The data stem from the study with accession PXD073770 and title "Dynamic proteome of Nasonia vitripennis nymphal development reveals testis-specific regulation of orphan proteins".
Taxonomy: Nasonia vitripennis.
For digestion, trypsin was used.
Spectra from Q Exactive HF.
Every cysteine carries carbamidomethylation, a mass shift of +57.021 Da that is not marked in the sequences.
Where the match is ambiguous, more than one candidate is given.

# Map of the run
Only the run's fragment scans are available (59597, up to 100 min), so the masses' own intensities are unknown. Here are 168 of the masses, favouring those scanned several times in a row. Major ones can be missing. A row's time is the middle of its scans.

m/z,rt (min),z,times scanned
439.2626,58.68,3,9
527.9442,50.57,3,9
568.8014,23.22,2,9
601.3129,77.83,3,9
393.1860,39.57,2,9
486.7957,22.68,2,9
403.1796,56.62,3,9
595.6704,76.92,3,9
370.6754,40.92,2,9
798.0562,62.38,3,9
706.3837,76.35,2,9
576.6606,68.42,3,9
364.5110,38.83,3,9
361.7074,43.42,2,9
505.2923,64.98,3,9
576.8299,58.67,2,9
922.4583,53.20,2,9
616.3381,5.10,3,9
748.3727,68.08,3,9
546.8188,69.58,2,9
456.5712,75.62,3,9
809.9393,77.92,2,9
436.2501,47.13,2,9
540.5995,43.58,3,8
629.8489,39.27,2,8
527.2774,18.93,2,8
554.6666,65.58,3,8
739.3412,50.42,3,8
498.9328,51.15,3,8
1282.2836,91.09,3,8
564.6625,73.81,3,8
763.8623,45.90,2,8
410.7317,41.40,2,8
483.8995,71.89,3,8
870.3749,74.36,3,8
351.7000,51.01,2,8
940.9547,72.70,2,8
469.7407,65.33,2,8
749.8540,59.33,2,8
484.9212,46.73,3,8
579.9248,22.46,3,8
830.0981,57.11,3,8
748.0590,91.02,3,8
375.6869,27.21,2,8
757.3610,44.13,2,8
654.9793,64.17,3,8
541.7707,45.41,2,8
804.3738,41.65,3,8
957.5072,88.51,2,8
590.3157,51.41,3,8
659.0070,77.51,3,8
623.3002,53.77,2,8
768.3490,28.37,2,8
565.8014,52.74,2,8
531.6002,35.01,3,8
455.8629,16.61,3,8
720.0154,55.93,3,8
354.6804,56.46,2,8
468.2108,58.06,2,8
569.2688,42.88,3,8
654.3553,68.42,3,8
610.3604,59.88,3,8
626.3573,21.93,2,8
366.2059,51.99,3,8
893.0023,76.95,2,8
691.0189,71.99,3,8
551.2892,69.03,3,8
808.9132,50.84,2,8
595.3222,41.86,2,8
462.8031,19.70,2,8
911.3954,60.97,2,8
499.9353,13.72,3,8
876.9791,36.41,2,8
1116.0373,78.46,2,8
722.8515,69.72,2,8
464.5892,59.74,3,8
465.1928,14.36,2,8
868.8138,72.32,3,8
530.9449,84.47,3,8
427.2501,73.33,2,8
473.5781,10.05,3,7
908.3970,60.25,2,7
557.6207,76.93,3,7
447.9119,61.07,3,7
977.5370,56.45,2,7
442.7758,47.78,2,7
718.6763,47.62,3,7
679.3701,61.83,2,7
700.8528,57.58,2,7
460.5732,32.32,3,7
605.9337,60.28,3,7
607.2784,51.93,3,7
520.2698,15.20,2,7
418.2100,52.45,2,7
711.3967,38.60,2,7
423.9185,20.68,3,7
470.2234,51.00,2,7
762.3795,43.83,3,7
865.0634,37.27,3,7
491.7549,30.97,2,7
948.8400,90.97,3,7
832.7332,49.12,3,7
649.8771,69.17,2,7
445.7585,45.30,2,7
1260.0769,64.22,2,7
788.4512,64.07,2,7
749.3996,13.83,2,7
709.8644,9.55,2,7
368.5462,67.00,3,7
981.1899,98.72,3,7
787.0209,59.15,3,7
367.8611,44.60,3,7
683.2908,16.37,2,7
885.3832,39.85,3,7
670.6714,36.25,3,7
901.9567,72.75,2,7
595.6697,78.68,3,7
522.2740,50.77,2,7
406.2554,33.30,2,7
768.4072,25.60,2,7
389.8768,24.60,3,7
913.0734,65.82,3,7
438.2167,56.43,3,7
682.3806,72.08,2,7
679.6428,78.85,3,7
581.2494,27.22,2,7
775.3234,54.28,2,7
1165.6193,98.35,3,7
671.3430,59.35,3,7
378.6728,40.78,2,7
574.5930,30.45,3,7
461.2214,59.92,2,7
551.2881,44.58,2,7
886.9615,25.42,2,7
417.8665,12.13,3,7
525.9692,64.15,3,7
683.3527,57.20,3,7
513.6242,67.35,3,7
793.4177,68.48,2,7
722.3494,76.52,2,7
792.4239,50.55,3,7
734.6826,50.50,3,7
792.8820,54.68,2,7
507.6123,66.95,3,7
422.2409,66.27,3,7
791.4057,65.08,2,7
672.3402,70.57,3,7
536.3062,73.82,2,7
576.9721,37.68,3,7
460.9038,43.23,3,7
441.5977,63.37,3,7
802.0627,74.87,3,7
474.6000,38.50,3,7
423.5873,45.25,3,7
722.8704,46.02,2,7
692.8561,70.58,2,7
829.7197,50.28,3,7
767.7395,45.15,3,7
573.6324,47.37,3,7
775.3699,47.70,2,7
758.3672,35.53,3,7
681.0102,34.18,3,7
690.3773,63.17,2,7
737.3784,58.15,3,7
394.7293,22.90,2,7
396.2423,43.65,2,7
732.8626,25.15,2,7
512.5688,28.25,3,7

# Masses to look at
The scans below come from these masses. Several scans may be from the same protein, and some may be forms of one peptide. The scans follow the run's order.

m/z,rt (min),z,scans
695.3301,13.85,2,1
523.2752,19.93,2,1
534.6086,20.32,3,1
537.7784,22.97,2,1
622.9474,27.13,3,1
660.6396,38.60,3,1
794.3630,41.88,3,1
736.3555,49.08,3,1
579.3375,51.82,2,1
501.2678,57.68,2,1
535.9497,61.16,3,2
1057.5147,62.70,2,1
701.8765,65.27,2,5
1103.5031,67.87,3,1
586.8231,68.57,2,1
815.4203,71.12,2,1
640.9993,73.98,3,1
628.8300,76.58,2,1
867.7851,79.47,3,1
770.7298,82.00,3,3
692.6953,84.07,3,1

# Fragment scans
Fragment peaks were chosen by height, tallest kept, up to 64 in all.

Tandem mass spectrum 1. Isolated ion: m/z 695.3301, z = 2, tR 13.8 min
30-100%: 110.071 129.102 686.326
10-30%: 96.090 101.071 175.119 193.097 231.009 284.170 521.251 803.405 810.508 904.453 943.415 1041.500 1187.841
Identified fragments: {"H immonium": 110.071, "y(1)-H2O": 129.102, "prec-H2O++": 686.326, "a(2)": 193.097, "y(2)": 284.170, "y(7)": 803.405, "y(8)": 904.453, "y(9)": 1041.500, "Q immonium": 101.071, "y(9)++": 521.251, "b(9)": 943.415}
Interpretation: GYQHTAEVGYHK (prob. 0.90)
Protein: C-type lectin domain-containing protein (100115047, A0A7M7GDG7)

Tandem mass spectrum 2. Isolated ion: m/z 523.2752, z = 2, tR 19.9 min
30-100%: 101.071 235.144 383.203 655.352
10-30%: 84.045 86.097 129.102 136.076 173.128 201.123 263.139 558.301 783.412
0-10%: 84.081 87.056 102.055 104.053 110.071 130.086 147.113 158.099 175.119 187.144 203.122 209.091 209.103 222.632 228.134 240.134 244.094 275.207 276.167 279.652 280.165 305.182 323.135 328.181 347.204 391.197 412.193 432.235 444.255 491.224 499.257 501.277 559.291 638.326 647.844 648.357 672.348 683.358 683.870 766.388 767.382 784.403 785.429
Identified fragments: {"y(7)": 655.352, "a(2)": 235.144, "Q immonium": 101.071, "y(8)-H2O++": 383.203, "Y immonium": 136.076, "b(2)": 263.139, "y(8)": 783.412, "Q-NH3 immonium": 84.045, "y(6)": 558.301, "b(3)": 391.197, "y(4)": 444.255, "y(7)++": 328.181, "y(8)-NH3": 766.388, "y(1)": 175.119, "int(VQ)": 228.134, "y(2)": 276.167, "y(6)++": 279.652, "y(5)": 501.277, "y(7)-NH3": 638.326, "y(3)": 347.204}
Interpretation: YVQPGGPATR (prob. 0.99)
Protein: Serpin domain-containing protein (A0A7M7H4H3)

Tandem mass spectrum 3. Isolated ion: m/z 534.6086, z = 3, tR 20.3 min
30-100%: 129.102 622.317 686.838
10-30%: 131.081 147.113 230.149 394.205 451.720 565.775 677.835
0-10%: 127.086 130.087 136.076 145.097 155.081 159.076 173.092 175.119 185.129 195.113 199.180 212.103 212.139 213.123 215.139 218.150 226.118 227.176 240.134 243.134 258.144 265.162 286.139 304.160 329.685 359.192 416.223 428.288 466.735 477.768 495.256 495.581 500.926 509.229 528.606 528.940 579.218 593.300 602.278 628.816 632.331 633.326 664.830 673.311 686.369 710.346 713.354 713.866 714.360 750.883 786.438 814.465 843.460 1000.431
Identified fragments: {"y(11)++": 686.838, "y(10)++": 622.317, "y(9)++": 565.775, "b(2)": 230.149, "y(11)-H2O++": 677.835, "y(7)++": 451.720, "y(6)++": 394.205, "y(5)++": 329.685, "b(3)": 359.192, "int(KE-H2O)": 240.134, "b(12)++": 714.360, "y(8)++": 509.229, "int(II-CO)": 199.180, "b(2)-H2O": 212.139, "y(12)+++": 500.926, "int(EI-CO)": 215.139, "y(1)": 175.119, "y(8)-NH3": 1000.431, "int(II)": 227.176, "int(EI)": 243.134, "y(12)++": 750.883, "y(4)++": 265.162, "int(KE)": 258.144, "b(2)-NH3": 213.123, "prec-H2O+++": 528.606}
Interpretation: TKEIIDDEERTPR (prob. 0.99)
Protein: Chromodomain-helicase-DNA-binding protein Mi-2 homolog (A0A7M7HD64)

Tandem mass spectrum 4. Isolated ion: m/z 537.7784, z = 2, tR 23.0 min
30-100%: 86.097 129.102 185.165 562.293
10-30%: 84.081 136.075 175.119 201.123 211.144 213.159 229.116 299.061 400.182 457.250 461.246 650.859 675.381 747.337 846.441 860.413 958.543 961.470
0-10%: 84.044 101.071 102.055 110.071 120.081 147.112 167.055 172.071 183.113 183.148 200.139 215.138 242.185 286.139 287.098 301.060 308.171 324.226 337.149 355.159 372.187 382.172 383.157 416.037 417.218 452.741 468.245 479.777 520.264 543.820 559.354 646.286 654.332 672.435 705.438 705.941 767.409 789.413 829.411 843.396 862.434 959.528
Identified fragments: {"L/I immonium": 86.097, "y(5)": 562.293, "y(8)": 846.441, "b(2)": 229.116, "a(2)": 201.123, "y(9)": 961.470, "y(4)": 461.246, "y(6)": 675.381, "y(1)": 175.119, "b(4)": 400.182, "int(DGN)": 287.098, "Q immonium": 101.071, "Q-NH3 immonium": 84.044, "y(7)": 789.413, "a(4)": 372.187, "b(4)-NH3": 383.157, "y(8)-NH3": 829.411, "b(3)": 286.139, "b(4)-H2O": 382.172}
Interpretation: IDGNITGTQR (prob. 0.99)
Protein: Chromodomain-helicase-DNA-binding protein Mi-2 homolog (A0A7M7HD64)

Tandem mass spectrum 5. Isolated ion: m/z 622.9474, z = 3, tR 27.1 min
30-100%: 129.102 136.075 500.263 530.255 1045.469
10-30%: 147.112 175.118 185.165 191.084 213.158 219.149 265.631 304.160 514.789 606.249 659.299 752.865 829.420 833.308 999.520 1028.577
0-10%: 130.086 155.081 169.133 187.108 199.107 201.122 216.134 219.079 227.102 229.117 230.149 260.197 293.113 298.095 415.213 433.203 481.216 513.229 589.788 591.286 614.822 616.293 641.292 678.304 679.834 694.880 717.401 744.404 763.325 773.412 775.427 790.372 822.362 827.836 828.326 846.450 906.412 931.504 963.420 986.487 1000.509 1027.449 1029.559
Identified fragments: {"y(4)": 530.255, "Y immonium": 136.075, "b(9)": 1045.469, "a(2)": 185.165, "y(5)": 659.299, "y(4)++": 265.631, "y(2)": 304.160, "y(1)": 175.118, "b(2)": 213.158, "int(VT)": 201.122, "y(6)": 822.362, "int(EP)": 227.102, "y(5)-H2O": 641.292, "int(TK)": 230.149, "y(13)++": 827.836, "b(9)-H2O": 1027.449, "y(3)": 433.203, "y(4)-NH3": 513.229, "int(EP-CO)": 199.107, "int(YE)": 293.113}
Interpretation: LVTKEEDDDYEPEER (prob. 0.99)
Protein: Chromodomain-helicase-DNA-binding protein Mi-2 homolog (A0A7M7HD64)

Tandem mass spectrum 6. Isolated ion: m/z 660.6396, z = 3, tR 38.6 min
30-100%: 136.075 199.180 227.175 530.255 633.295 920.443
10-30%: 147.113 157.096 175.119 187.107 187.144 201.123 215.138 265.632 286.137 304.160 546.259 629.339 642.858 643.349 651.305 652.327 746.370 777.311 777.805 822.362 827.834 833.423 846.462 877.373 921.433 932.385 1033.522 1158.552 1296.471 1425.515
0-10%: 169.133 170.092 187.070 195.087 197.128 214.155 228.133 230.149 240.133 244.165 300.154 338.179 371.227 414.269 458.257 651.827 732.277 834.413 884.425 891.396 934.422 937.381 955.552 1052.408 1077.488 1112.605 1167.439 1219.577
Compared with scan 5, the neutral mass is about 113.08 Da heavier. Recurring here: that scan's y(1), y(2), y(4), y(4)++, y(6) and y(13)++. Shifted by that mass: that scan's b(9) to 1158.552 (b(10) here).
Identified fragments: {"y(4)": 530.255, "Y immonium": 136.075, "a(2)": 199.180, "b(2)": 227.175, "y(1)": 175.119, "y(14)++": 877.373, "y(2)": 304.160, "b(10)": 1158.552, "y(6)": 822.362, "y(4)++": 265.632, "y(13)++": 827.834, "y(12)++": 777.311, "y(11)": 1425.515, "int(VT)": 201.123, "y(10)": 1296.471, "int(TK)": 230.149, "y(8)": 1052.408, "y(9)": 1167.439, "y(7)": 937.381, "int(VTKE)": 458.257}
Interpretation: LLVTKEEDDDYEPEER (prob. 0.99)
Protein: Chromodomain-helicase-DNA-binding protein Mi-2 homolog (A0A7M7HD64)

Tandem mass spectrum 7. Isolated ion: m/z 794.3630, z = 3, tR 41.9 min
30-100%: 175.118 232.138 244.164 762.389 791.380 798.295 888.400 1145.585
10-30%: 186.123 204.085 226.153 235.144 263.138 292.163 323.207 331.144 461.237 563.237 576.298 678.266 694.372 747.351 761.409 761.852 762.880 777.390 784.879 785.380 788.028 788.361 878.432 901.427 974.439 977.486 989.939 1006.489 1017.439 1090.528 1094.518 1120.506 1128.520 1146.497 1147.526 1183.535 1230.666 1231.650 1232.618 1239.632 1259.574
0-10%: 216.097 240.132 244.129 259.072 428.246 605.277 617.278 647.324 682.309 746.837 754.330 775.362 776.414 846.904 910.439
Identified fragments: {"y(8)": 888.400, "y(1)": 175.118, "y(14)++": 791.380, "b(6)": 798.295, "y(2)": 232.138, "y(9)": 1017.439, "prec-NH3+++ M+1": 788.361, "y(6)": 678.266, "y(11)": 1259.574, "b(9)": 1120.506, "int(PPKLEE)": 694.372, "y(5)": 563.237, "int(PPK)": 323.207, "prec-NH3+++": 788.028, "y(10)": 1146.497, "b(2)": 292.163, "y(15)-H2O++": 846.904}
Interpretation: KYDM[Oxidation]DEPPKLEEPLDESDGR via the M+2 peak (prob. 0.99)
Protein: Chromodomain-helicase-DNA-binding protein Mi-2 homolog (A0A7M7HD64)

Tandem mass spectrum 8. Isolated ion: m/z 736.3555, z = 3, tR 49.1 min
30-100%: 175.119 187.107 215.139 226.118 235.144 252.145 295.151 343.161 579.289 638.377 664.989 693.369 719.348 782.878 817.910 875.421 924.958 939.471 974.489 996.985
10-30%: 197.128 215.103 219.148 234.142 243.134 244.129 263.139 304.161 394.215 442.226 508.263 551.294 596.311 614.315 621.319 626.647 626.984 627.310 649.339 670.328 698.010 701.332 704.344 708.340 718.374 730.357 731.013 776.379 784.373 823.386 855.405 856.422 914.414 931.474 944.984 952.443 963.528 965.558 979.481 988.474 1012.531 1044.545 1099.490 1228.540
Identified fragments: {"y(14)++": 875.421, "y(16)++": 996.985, "a(2)": 187.107, "int(DNL)": 343.161, "y(15)++": 939.471, "y(13)++": 817.910, "y(1)": 175.119, "y(16)+++": 664.989, "y(2)": 304.161, "y(15)+++ M+1": 626.984, "y(11)++": 704.344, "b(2)": 215.103, "prec-H2O+++": 730.357, "y(15)+++": 626.647, "y(16)-NH3++": 988.474, "y(7)": 952.443, "y(6)": 823.386}
Interpretation: DVDKDNLALRDEYNLEER (prob. 0.99)
Protein: Chromodomain-helicase-DNA-binding protein Mi-2 homolog (A0A7M7HD64)

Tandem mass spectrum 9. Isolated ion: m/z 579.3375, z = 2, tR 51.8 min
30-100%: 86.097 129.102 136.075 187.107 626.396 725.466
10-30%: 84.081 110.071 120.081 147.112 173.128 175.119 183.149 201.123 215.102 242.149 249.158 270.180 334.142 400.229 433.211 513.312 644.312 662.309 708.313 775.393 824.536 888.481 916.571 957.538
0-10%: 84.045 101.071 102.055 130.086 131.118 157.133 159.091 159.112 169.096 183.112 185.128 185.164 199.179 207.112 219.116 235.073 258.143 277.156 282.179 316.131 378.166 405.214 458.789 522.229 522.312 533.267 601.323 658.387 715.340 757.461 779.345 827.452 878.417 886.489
Identified fragments: {"L/I immonium": 86.097, "y(5)": 626.396, "y(6)": 725.466, "b(2)": 187.107, "y(3)": 400.229, "y(7)": 824.536, "y(1)": 175.119, "b(3)": 334.142, "y(4)": 513.312, "b(4)": 433.211, "Q-NH3 immonium": 84.045, "b(3)-H2O": 316.131, "Q immonium": 101.071, "a(4)": 405.214, "b(2)-H2O": 169.096, "a(2)": 159.112}
Interpretation: VSM[Oxidation]VVLLPQR (prob. 0.99)
Protein: Serpin domain-containing protein (A0A7M7H4H3)
Likely interfering peptide: VGIILETGEAR, 2+, precursor 579.33. Ions: b(3) 270.180, y(5) 533.267, y(6) 662.309, y(7) 775.393, y(8) 888.481

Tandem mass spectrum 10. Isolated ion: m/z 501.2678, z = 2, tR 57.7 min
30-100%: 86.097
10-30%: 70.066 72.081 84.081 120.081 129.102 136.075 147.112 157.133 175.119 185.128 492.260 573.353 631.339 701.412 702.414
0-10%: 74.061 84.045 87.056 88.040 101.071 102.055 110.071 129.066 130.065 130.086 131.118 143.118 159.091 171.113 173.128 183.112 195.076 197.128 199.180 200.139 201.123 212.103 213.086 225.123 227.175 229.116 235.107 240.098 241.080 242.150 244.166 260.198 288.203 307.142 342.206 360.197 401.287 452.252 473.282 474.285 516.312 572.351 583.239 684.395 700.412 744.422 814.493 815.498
Identified fragments: {"L/I immonium": 86.097, "prec-H2O++": 492.260, "y(1)": 175.119, "y(5)": 631.339, "y(6)": 744.422, "y(4)": 516.312, "a(1)": 101.071, "E-H2O immonium": 84.045, "y(3)": 401.287, "y(2)": 288.203, "b(2)-H2O": 240.098, "b(2)-NH3": 241.080, "D immonium": 88.040, "E immonium": 102.055, "b(5)-H2O": 583.239}
Interpretation: QELDDILR (prob. 0.99)
Protein: Chromodomain-helicase-DNA-binding protein Mi-2 homolog (A0A7M7HD64)

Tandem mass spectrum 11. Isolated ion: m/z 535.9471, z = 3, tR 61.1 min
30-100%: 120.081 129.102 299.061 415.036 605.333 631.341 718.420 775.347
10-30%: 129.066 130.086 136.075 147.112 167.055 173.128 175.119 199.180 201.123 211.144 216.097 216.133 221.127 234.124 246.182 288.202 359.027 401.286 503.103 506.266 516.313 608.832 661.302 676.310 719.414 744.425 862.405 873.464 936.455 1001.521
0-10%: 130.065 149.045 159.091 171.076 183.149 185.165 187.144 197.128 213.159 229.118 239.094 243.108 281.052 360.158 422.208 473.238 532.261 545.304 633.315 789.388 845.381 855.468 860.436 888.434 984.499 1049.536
Compared with scan 10, this peptide measures about 604.30 Da heavier. Shared peaks include that scan's y(1), y(2), y(3), y(4), y(5) and y(6).
Identified fragments: {"y(5)": 631.341, "F immonium": 120.081, "y(1)": 175.119, "y(4)": 516.313, "b(2)": 129.066, "y(8)": 1001.521, "y(3)": 401.286, "y(6)": 744.425, "y(2)": 288.202, "y(7)": 873.464, "y(10)++": 608.832, "b(8)": 862.405, "y(8)-NH3": 984.499, "b(8)-NH3": 845.381, "int(SKQE)": 473.238, "b(3)": 243.108}
Interpretation: GANFSKQELDDILR (prob. 0.99)
Protein: Chromodomain-helicase-DNA-binding protein Mi-2 homolog (A0A7M7HD64)
Likely interfering peptide: FRGGNENILVEMVK, 3+, precursor 535.95. Ions: y(1) 147.112, y(2) 246.182, y(4) 506.266, b(5) 532.261, y(5) 605.333, b(6) 661.302, y(6) 718.420, b(7) 775.347, b(8) 888.434

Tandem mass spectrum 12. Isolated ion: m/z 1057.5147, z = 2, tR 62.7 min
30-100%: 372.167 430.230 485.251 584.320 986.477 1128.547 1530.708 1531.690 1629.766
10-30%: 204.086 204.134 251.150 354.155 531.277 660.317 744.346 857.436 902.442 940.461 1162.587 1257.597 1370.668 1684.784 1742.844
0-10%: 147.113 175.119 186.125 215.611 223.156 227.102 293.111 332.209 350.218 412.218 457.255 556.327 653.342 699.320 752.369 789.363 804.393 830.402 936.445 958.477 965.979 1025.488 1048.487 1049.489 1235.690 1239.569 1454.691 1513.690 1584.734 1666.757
Identified fragments: {"b(3)": 372.167, "b(4)": 485.251, "y(10)": 1128.547, "y(4)": 430.230, "b(5)": 584.320, "y(13)": 1530.708, "b(8)": 986.477, "y(14)": 1629.766, "y(11)": 1257.597, "y(15)": 1742.844, "b(7)": 857.436, "y(12)": 1370.668, "b(6)": 744.346, "y(16)++": 940.461, "y(5)": 531.277, "y(2)": 204.134, "b(3)-H2O": 354.155, "int(HL)": 251.150, "y(6)": 660.317, "y(8)": 902.442, "b(14)": 1684.784, "a(4)": 457.255, "a(5)": 556.327, "b(12)": 1454.691, "y(11)-H2O": 1239.569, "y(7)": 789.363, "y(13)-NH3": 1513.690, "int(PELEET)": 699.320, "int(EP)": 227.102, "a(8)": 958.477, "int(HLV)": 350.218, "y(1)": 147.113, "int(HL-CO)": 223.156, "y(4)-H2O": 412.218, "y(2)-H2O": 186.125}
Interpretation: AYHLVCLEPELEETPEGK (prob. 0.99)
Protein: Chromodomain-helicase-DNA-binding protein Mi-2 homolog (A0A7M7HD64)

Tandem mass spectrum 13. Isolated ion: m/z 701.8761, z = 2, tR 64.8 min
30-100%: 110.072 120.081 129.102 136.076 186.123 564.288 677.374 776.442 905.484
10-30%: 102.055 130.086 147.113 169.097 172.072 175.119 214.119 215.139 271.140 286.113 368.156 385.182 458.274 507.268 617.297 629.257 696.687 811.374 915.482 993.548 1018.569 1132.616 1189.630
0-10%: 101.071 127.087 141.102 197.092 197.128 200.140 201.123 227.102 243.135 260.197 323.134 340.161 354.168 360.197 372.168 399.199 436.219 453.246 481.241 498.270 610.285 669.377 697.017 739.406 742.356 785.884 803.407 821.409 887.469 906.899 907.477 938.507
Identified fragments: {"y(8)": 905.484, "y(5)": 564.288, "y(6)": 677.374, "y(7)": 776.442, "F immonium": 120.081, "a(2)": 186.123, "b(2)": 214.119, "y(9)": 1018.569, "y(11)": 1189.630, "y(1)": 175.119, "b(4)-NH3": 368.156, "int(IE-CO)": 215.139, "E immonium": 102.055, "b(4)": 385.182, "int(NGN)": 286.113, "b(3)": 271.140, "int(NG)": 172.072, "y(4)": 507.268, "y(10)": 1132.616, "b(2)-NH3": 197.092, "b(5)": 498.270, "int(NGNI)": 399.199, "y(8)++": 453.246, "y(8)-H2O": 887.469, "b(5)-NH3": 481.241, "y(3)": 360.197, "int(IE)": 243.135, "b(6)-NH3": 610.285}
Interpretation: VNGNIEVLGFNAR (prob. 0.99)
Protein: Chromodomain-helicase-DNA-binding protein Mi-2 homolog (A0A7M7HD64)

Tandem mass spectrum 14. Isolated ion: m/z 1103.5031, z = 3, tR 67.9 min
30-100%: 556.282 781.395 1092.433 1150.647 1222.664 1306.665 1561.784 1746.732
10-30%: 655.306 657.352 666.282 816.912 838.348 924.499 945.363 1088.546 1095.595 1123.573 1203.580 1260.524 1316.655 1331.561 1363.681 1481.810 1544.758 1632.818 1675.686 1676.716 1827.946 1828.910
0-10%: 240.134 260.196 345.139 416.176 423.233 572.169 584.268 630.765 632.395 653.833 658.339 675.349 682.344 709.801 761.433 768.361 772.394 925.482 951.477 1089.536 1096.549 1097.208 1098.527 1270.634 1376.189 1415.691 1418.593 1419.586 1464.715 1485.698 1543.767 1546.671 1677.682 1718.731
Identified fragments: {"y(15)": 1561.784, "b(8)": 1092.433, "y(15)++": 781.395, "b(15)": 1746.732, "y(12)": 1306.665, "b(11)": 1331.561, "y(13)": 1363.681, "b(14)++": 838.348, "y(16)++": 816.912, "y(16)": 1632.818, "b(7)": 945.363, "b(14)": 1675.686, "b(10)": 1260.524, "y(8)": 924.499, "b(11)++": 666.282, "y(15)-NH3": 1544.758, "y(14)": 1464.715, "y(13)++": 682.344, "y(6)": 632.395, "int(PAA)": 240.134, "int(PAASQE)": 584.268, "y(15)-H2O": 1543.767, "b(12) M+1": 1419.586, "b(10)++": 630.765, "int(ASQE)": 416.176, "y(12)++": 653.833, "a(15)": 1718.731, "b(12)": 1418.593, "b(12)++": 709.801, "int(SQE)": 345.139, "y(28)-NH3++": 1485.698, "y(7)": 761.433, "b(4)": 572.169, "y(2)": 260.196, "y(15)-H2O++": 772.394}
Interpretation: CCNHPYLFPAASQEAPTGPNGNYETSALIK via the M+1 peak (prob. 0.99)
Protein: Chromodomain-helicase-DNA-binding protein Mi-2 homolog (A0A7M7HD64)

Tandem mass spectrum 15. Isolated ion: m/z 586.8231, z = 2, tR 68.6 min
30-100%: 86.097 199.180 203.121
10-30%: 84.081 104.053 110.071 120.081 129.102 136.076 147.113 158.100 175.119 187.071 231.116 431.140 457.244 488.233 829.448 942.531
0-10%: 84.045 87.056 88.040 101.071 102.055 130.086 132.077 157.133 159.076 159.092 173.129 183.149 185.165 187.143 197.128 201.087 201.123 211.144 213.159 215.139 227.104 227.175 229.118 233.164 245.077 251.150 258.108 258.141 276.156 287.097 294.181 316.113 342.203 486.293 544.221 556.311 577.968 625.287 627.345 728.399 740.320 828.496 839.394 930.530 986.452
Identified fragments: {"L/I immonium": 86.097, "a(2)": 203.121, "b(2)": 231.116, "F immonium": 120.081, "y(1)-H2O": 129.102, "y(8)": 942.531, "M immonium": 104.053, "y(7)": 829.448, "y(1)": 147.113, "Y immonium": 136.076, "y(3)": 457.244, "K-NH3 immonium": 84.081, "y(6)": 728.399, "int(VL-CO)": 185.165, "y(2)": 294.181, "int(LT)": 215.139, "y(1)-NH3": 130.086, "int(LT-CO)": 187.143, "int(VL)": 213.159, "y(5)": 627.345, "int(LT-H2O)": 197.128, "y(4)": 556.311}
Interpretation: MVLTTAVYFK (prob. 0.99)
Protein: Serpin domain-containing protein (A0A7M7H4H3)
Likely interfering peptide: LLDAEDIFVDHPDEK, 3+, precursor 585.95. Ions: b(2) 227.175, y(2) 276.156, b(3) 342.203, y(4) 488.233, y(6) 740.320, y(7) 839.394, y(8) 986.452

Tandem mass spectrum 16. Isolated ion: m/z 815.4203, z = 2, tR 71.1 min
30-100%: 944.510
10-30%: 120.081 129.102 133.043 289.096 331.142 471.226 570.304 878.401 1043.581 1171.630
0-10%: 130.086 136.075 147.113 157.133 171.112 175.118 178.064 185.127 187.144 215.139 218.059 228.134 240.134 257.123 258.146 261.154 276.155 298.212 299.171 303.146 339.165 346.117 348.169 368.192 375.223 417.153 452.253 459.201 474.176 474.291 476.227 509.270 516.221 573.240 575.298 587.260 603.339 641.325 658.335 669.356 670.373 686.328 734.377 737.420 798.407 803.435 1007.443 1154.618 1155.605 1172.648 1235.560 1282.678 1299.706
Identified fragments: {"y(8)": 944.510, "y(9)": 1043.581, "y(1)-H2O": 129.102, "b(3)": 331.142, "C(cam) immonium": 133.043, "y(10)": 1171.630, "int(CQ)": 289.096, "int(PLME)": 471.226, "b(5)": 587.260, "b(6)": 686.328, "y(4)": 474.291, "b(4)": 459.201, "y(3)": 375.223, "int(CQQ)": 417.153, "y(1)": 147.113, "y(10)-NH3": 1154.618, "int(QV)": 228.134, "y(6)": 734.377, "y(5)": 603.339, "y(2)": 276.155, "int(QQ)": 257.123, "int(GCQ)": 346.117, "int(GC)": 218.059, "y(11)-NH3": 1282.678, "y(2)-H2O": 258.146, "a(3)": 303.146, "y(1)-NH3": 130.086, "int(GCQQ)": 474.176, "y(11)": 1299.706, "a(6)": 658.335, "int(CQQV)": 516.221, "b(2)": 171.112}
Interpretation: LGCQQVPLMEVVEK (prob. 0.99)
Protein: Serpin domain-containing protein (A0A7M7H4H3)

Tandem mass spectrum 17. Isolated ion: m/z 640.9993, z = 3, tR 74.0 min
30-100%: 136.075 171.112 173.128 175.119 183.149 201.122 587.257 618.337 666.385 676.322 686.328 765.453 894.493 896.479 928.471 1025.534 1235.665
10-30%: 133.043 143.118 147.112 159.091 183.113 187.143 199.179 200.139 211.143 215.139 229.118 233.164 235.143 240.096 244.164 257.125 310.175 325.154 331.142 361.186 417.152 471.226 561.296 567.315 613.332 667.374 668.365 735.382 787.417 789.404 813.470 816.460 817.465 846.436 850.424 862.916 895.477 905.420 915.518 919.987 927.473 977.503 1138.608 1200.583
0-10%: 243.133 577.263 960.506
Relative to scan 16, this peptide measures about 291.15 Da heavier. Recurring here: that scan's b(2), b(3), b(5), b(6) and y(1). Shifted by that mass: scan 16's y(2) to 567.315 (y(4) here), y(3) to 666.385 (y(5) here), y(4) to 765.453 (y(6) here), y(5) to 894.493 (y(7) here), y(6) to 1025.534 (y(8) here).
Identified fragments: {"Y immonium": 136.075, "y(10)": 1235.665, "b(6)": 686.328, "y(10)++": 618.337, "y(8)": 1025.534, "y(5)": 666.385, "int(EV-CO)": 201.122, "y(7)": 894.493, "y(6)": 765.453, "b(5)": 587.257, "int(PL-CO)": 183.149, "b(2)": 171.112, "y(4)": 567.315, "C(cam) immonium": 133.043, "int(PL)": 211.143, "int(EV)": 229.118, "y(1)": 147.112, "a(2)": 143.118, "y(9)-NH3++": 561.296, "y(13)-NH3++": 787.417, "int(PLME)": 471.226, "y(2)": 310.175, "int(QQ)": 257.125, "b(3)": 331.142, "y(9)": 1138.608, "int(CQQ)": 417.152}
Interpretation: LGCQQVPLMEVVEKYK (prob. 0.99)
Protein: Serpin domain-containing protein (A0A7M7H4H3)

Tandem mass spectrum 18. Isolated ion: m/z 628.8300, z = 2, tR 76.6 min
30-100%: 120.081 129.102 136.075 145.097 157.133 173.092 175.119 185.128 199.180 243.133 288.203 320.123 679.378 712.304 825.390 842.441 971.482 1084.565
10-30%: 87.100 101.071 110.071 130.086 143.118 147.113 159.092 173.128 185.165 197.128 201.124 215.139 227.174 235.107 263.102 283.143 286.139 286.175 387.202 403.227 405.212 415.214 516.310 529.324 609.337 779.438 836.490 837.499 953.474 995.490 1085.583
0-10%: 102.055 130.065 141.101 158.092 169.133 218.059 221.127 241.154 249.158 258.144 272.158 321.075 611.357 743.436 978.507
Identified fragments: {"y(7)": 971.482, "y(6)": 842.441, "b(2)": 173.092, "y(2)": 288.203, "Y immonium": 136.075, "a(2)": 145.097, "y(1)": 175.119, "int(AI-CO)": 157.133, "y(5)": 679.378, "int(IE)": 243.133, "int(AI)": 185.128, "y(8)": 1084.565, "int(IE-CO)": 215.139, "b(3)": 286.175, "y(4)": 516.310, "y(7)-H2O": 953.474, "b(4)": 415.214, "y(3)": 403.227, "E immonium": 102.055, "y(1)-NH3": 158.092}
Interpretation: TAIEYYLDLR (prob. 0.99)
Protein: Chromodomain-helicase-DNA-binding protein Mi-2 homolog (A0A7M7HD64)

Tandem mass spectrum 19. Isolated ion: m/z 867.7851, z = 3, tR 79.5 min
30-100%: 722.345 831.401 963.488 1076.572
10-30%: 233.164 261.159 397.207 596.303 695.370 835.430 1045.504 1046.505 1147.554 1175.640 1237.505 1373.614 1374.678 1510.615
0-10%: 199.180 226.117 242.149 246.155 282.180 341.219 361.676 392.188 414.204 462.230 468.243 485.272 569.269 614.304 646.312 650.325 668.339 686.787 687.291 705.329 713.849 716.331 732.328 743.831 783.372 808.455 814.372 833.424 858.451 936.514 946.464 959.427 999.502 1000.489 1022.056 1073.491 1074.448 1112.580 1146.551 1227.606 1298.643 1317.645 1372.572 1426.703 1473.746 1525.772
Identified fragments: {"y(6)": 722.345, "y(9)": 1076.572, "y(8)": 963.488, "b(6)": 831.401, "y(7)": 835.430, "y(10)": 1175.640, "int(PALD)": 397.207, "int(PALDAQ)": 596.303, "int(IQ)": 242.149, "y(8)-NH3": 946.464, "b(6)-NH3": 814.372, "b(12)": 1426.703, "b(5)": 732.328, "b(9)": 1112.580, "b(10)": 1227.606, "b(4)": 569.269, "y(6)++": 361.676, "y(6)-NH3": 705.329, "int(PALDA)": 468.243, "b(11)": 1298.643, "b(8)": 999.502, "b(12)++": 713.849, "b(10)++": 614.304, "b(13)": 1525.772, "y(4)": 462.230, "int(PAL)": 282.180, "int(QVI)": 341.219}
Interpretation: YKYNYVPALDAQVIQIPYTGER (prob. 0.99)
Protein: Serpin domain-containing protein (A0A7M7H4H3)

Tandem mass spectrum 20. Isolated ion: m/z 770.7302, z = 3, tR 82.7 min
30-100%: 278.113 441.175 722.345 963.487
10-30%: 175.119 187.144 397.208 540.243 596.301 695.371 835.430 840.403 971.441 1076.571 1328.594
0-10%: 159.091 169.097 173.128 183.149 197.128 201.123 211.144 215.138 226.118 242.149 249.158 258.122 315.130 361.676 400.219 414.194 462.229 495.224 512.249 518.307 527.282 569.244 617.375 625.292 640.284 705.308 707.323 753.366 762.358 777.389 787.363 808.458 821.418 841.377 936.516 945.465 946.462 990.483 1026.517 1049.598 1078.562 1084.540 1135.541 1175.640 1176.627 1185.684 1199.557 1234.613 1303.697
Against scan 19, the neutral mass is about 291.16 Da lighter. The peaks in common include that scan's y(4), y(6), y(6)++, y(7), y(8), y(9) and y(10). Shifted by that mass: that scan's b(4) to 278.113 (b(2) here), b(5) to 441.175 (b(3) here), b(6) to 540.243 (b(4) here), b(9) to 821.418 (b(7) here), b(12) to 1135.541 (b(10) here).
Identified fragments: {"y(6)": 722.345, "b(2)": 278.113, "b(3)": 441.175, "y(8)": 963.487, "y(9)": 1076.571, "y(7)": 835.430, "int(PALDAQ)": 596.301, "int(PALD)": 397.208, "b(4)": 540.243, "y(1)": 175.119, "y(10)": 1175.640, "y(6)++": 361.676, "int(IQ)": 242.149, "b(10)": 1135.541, "y(8)-NH3": 946.462, "int(VP)": 197.128, "int(IP-CO)": 183.149, "int(PA)": 169.097, "a(4)": 512.249, "y(4)": 462.229, "b(11)": 1234.613, "y(5)": 625.292, "int(DAQV)": 414.194, "int(IP)": 211.144, "b(7)": 821.418, "int(DAQ)": 315.130, "y(11)": 1303.697}
Interpretation: YNYVPALDAQVIQIPYTGER (prob. 0.99)
Protein: Serpin domain-containing protein (A0A7M7H4H3)

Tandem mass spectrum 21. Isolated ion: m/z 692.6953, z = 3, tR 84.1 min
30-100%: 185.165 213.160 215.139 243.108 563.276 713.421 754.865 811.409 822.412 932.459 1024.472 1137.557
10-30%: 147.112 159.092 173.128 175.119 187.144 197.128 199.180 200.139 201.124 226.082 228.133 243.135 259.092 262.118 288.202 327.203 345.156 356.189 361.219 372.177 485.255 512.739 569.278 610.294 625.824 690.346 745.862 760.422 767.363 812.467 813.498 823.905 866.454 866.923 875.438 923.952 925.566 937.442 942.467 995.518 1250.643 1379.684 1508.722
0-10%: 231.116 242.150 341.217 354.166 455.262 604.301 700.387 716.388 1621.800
Identified fragments: {"a(2)": 185.165, "y(9)": 1024.472, "y(14)++": 811.409, "y(13)++": 754.865, "y(16)++": 932.459, "y(10)": 1137.557, "int(NQ)": 243.108, "b(2)": 213.160, "y(5)": 563.276, "int(LE-CO)": 215.139, "y(7)": 822.412, "int(LN)": 228.133, "y(12)++": 690.346, "y(1)": 175.119, "y(8)": 937.442, "y(3)": 361.219, "int(LN-CO)": 200.139, "y(16)-NH3++": 923.952, "y(15)-NH3++": 866.923, "int(LEE)": 372.177, "y(11)": 1250.643, "y(10)++": 569.278, "y(13)-H2O++": 745.862, "y(11)++": 625.824, "y(9)++": 512.739, "y(12)": 1379.684, "int(LS)": 201.124, "int(LE)": 243.135, "y(13)": 1508.722, "b(17)-H2O++": 942.467, "y(15)++": 875.438, "int(EE)": 259.092, "b(3)": 327.203, "int(LS-CO)": 173.128, "y(14)": 1621.800, "int(LEE-H2O)": 354.166, "int(QL)": 242.150, "b(4)": 455.262}
Interpretation: VLNQLEELLSDMKSDVSR (prob. 0.99)
Protein: Chromodomain-helicase-DNA-binding protein Mi-2 homolog (A0A7M7HD64)

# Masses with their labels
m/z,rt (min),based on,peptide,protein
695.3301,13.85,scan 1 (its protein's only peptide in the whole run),GYQHTAEVGYHK,C-type lectin domain-containing protein (A0A7M7GDG7) (rests on one peptide)
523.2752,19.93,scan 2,YVQPGGPATR,Serpin domain-containing protein (A0A7M7H4H3)
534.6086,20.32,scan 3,TKEIIDDEERTPR,Chromodomain-helicase-DNA-binding protein Mi-2 homolog (A0A7M7HD64)
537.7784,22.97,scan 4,IDGNITGTQR,Chromodomain-helicase-DNA-binding protein Mi-2 homolog (A0A7M7HD64)
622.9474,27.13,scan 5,LVTKEEDDDYEPEER,Chromodomain-helicase-DNA-binding protein Mi-2 homolog (A0A7M7HD64)
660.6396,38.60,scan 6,LLVTKEEDDDYEPEER,Chromodomain-helicase-DNA-binding protein Mi-2 homolog (A0A7M7HD64)
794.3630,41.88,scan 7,KYDM[Oxidation]DEPPKLEEPLDESDGR via the M+2 peak,Chromodomain-helicase-DNA-binding protein Mi-2 homolog (A0A7M7HD64)
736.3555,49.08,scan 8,DVDKDNLALRDEYNLEER,Chromodomain-helicase-DNA-binding protein Mi-2 homolog (A0A7M7HD64)
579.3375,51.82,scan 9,VSM[Oxidation]VVLLPQR,Serpin domain-containing protein (A0A7M7H4H3)
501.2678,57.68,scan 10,QELDDILR,Chromodomain-helicase-DNA-binding protein Mi-2 homolog (A0A7M7HD64)
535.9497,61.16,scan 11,GANFSKQELDDILR,Chromodomain-helicase-DNA-binding protein Mi-2 homolog (A0A7M7HD64)
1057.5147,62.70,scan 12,AYHLVCLEPELEETPEGK,Chromodomain-helicase-DNA-binding protein Mi-2 homolog (A0A7M7HD64)
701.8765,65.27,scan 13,VNGNIEVLGFNAR,Chromodomain-helicase-DNA-binding protein Mi-2 homolog (A0A7M7HD64)
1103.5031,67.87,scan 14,CCNHPYLFPAASQEAPTGPNGNYETSALIK via the M+1 peak,Chromodomain-helicase-DNA-binding protein Mi-2 homolog (A0A7M7HD64)
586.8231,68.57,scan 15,MVLTTAVYFK,Serpin domain-containing protein (A0A7M7H4H3)
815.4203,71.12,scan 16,LGCQQVPLMEVVEK,Serpin domain-containing protein (A0A7M7H4H3)
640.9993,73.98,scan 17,LGCQQVPLMEVVEKYK,Serpin domain-containing protein (A0A7M7H4H3)
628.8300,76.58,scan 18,TAIEYYLDLR,Chromodomain-helicase-DNA-binding protein Mi-2 homolog (A0A7M7HD64)
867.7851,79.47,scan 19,YKYNYVPALDAQVIQIPYTGER,Serpin domain-containing protein (A0A7M7H4H3)
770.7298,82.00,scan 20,YNYVPALDAQVIQIPYTGER,Serpin domain-containing protein (A0A7M7H4H3)
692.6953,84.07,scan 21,VLNQLEELLSDMKSDVSR,Chromodomain-helicase-DNA-binding protein Mi-2 homolog (A0A7M7HD64)

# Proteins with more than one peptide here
- Scans 2, 9, 15, 16, 17, 19 and 20: 7 peptides of Serpin domain-containing protein (A0A7M7H4H3). These scans cover residues 603-612, 634-679 and 815-824 of its 826 residues.
- Scans 3, 4, 5, 6, 7, 8, 10, 11, 12, 13, 14, 18 and 21: 13 peptides of Chromodomain-helicase-DNA-binding protein Mi-2 homolog (A0A7M7HD64). These scans cover residues 43-58, 394-411, 553-572, 578-595, 650-659, 682-694, 1015-1044, 1093-1102, 1204-1217, 1409-1421 and 1914-1931 of its 2017 residues.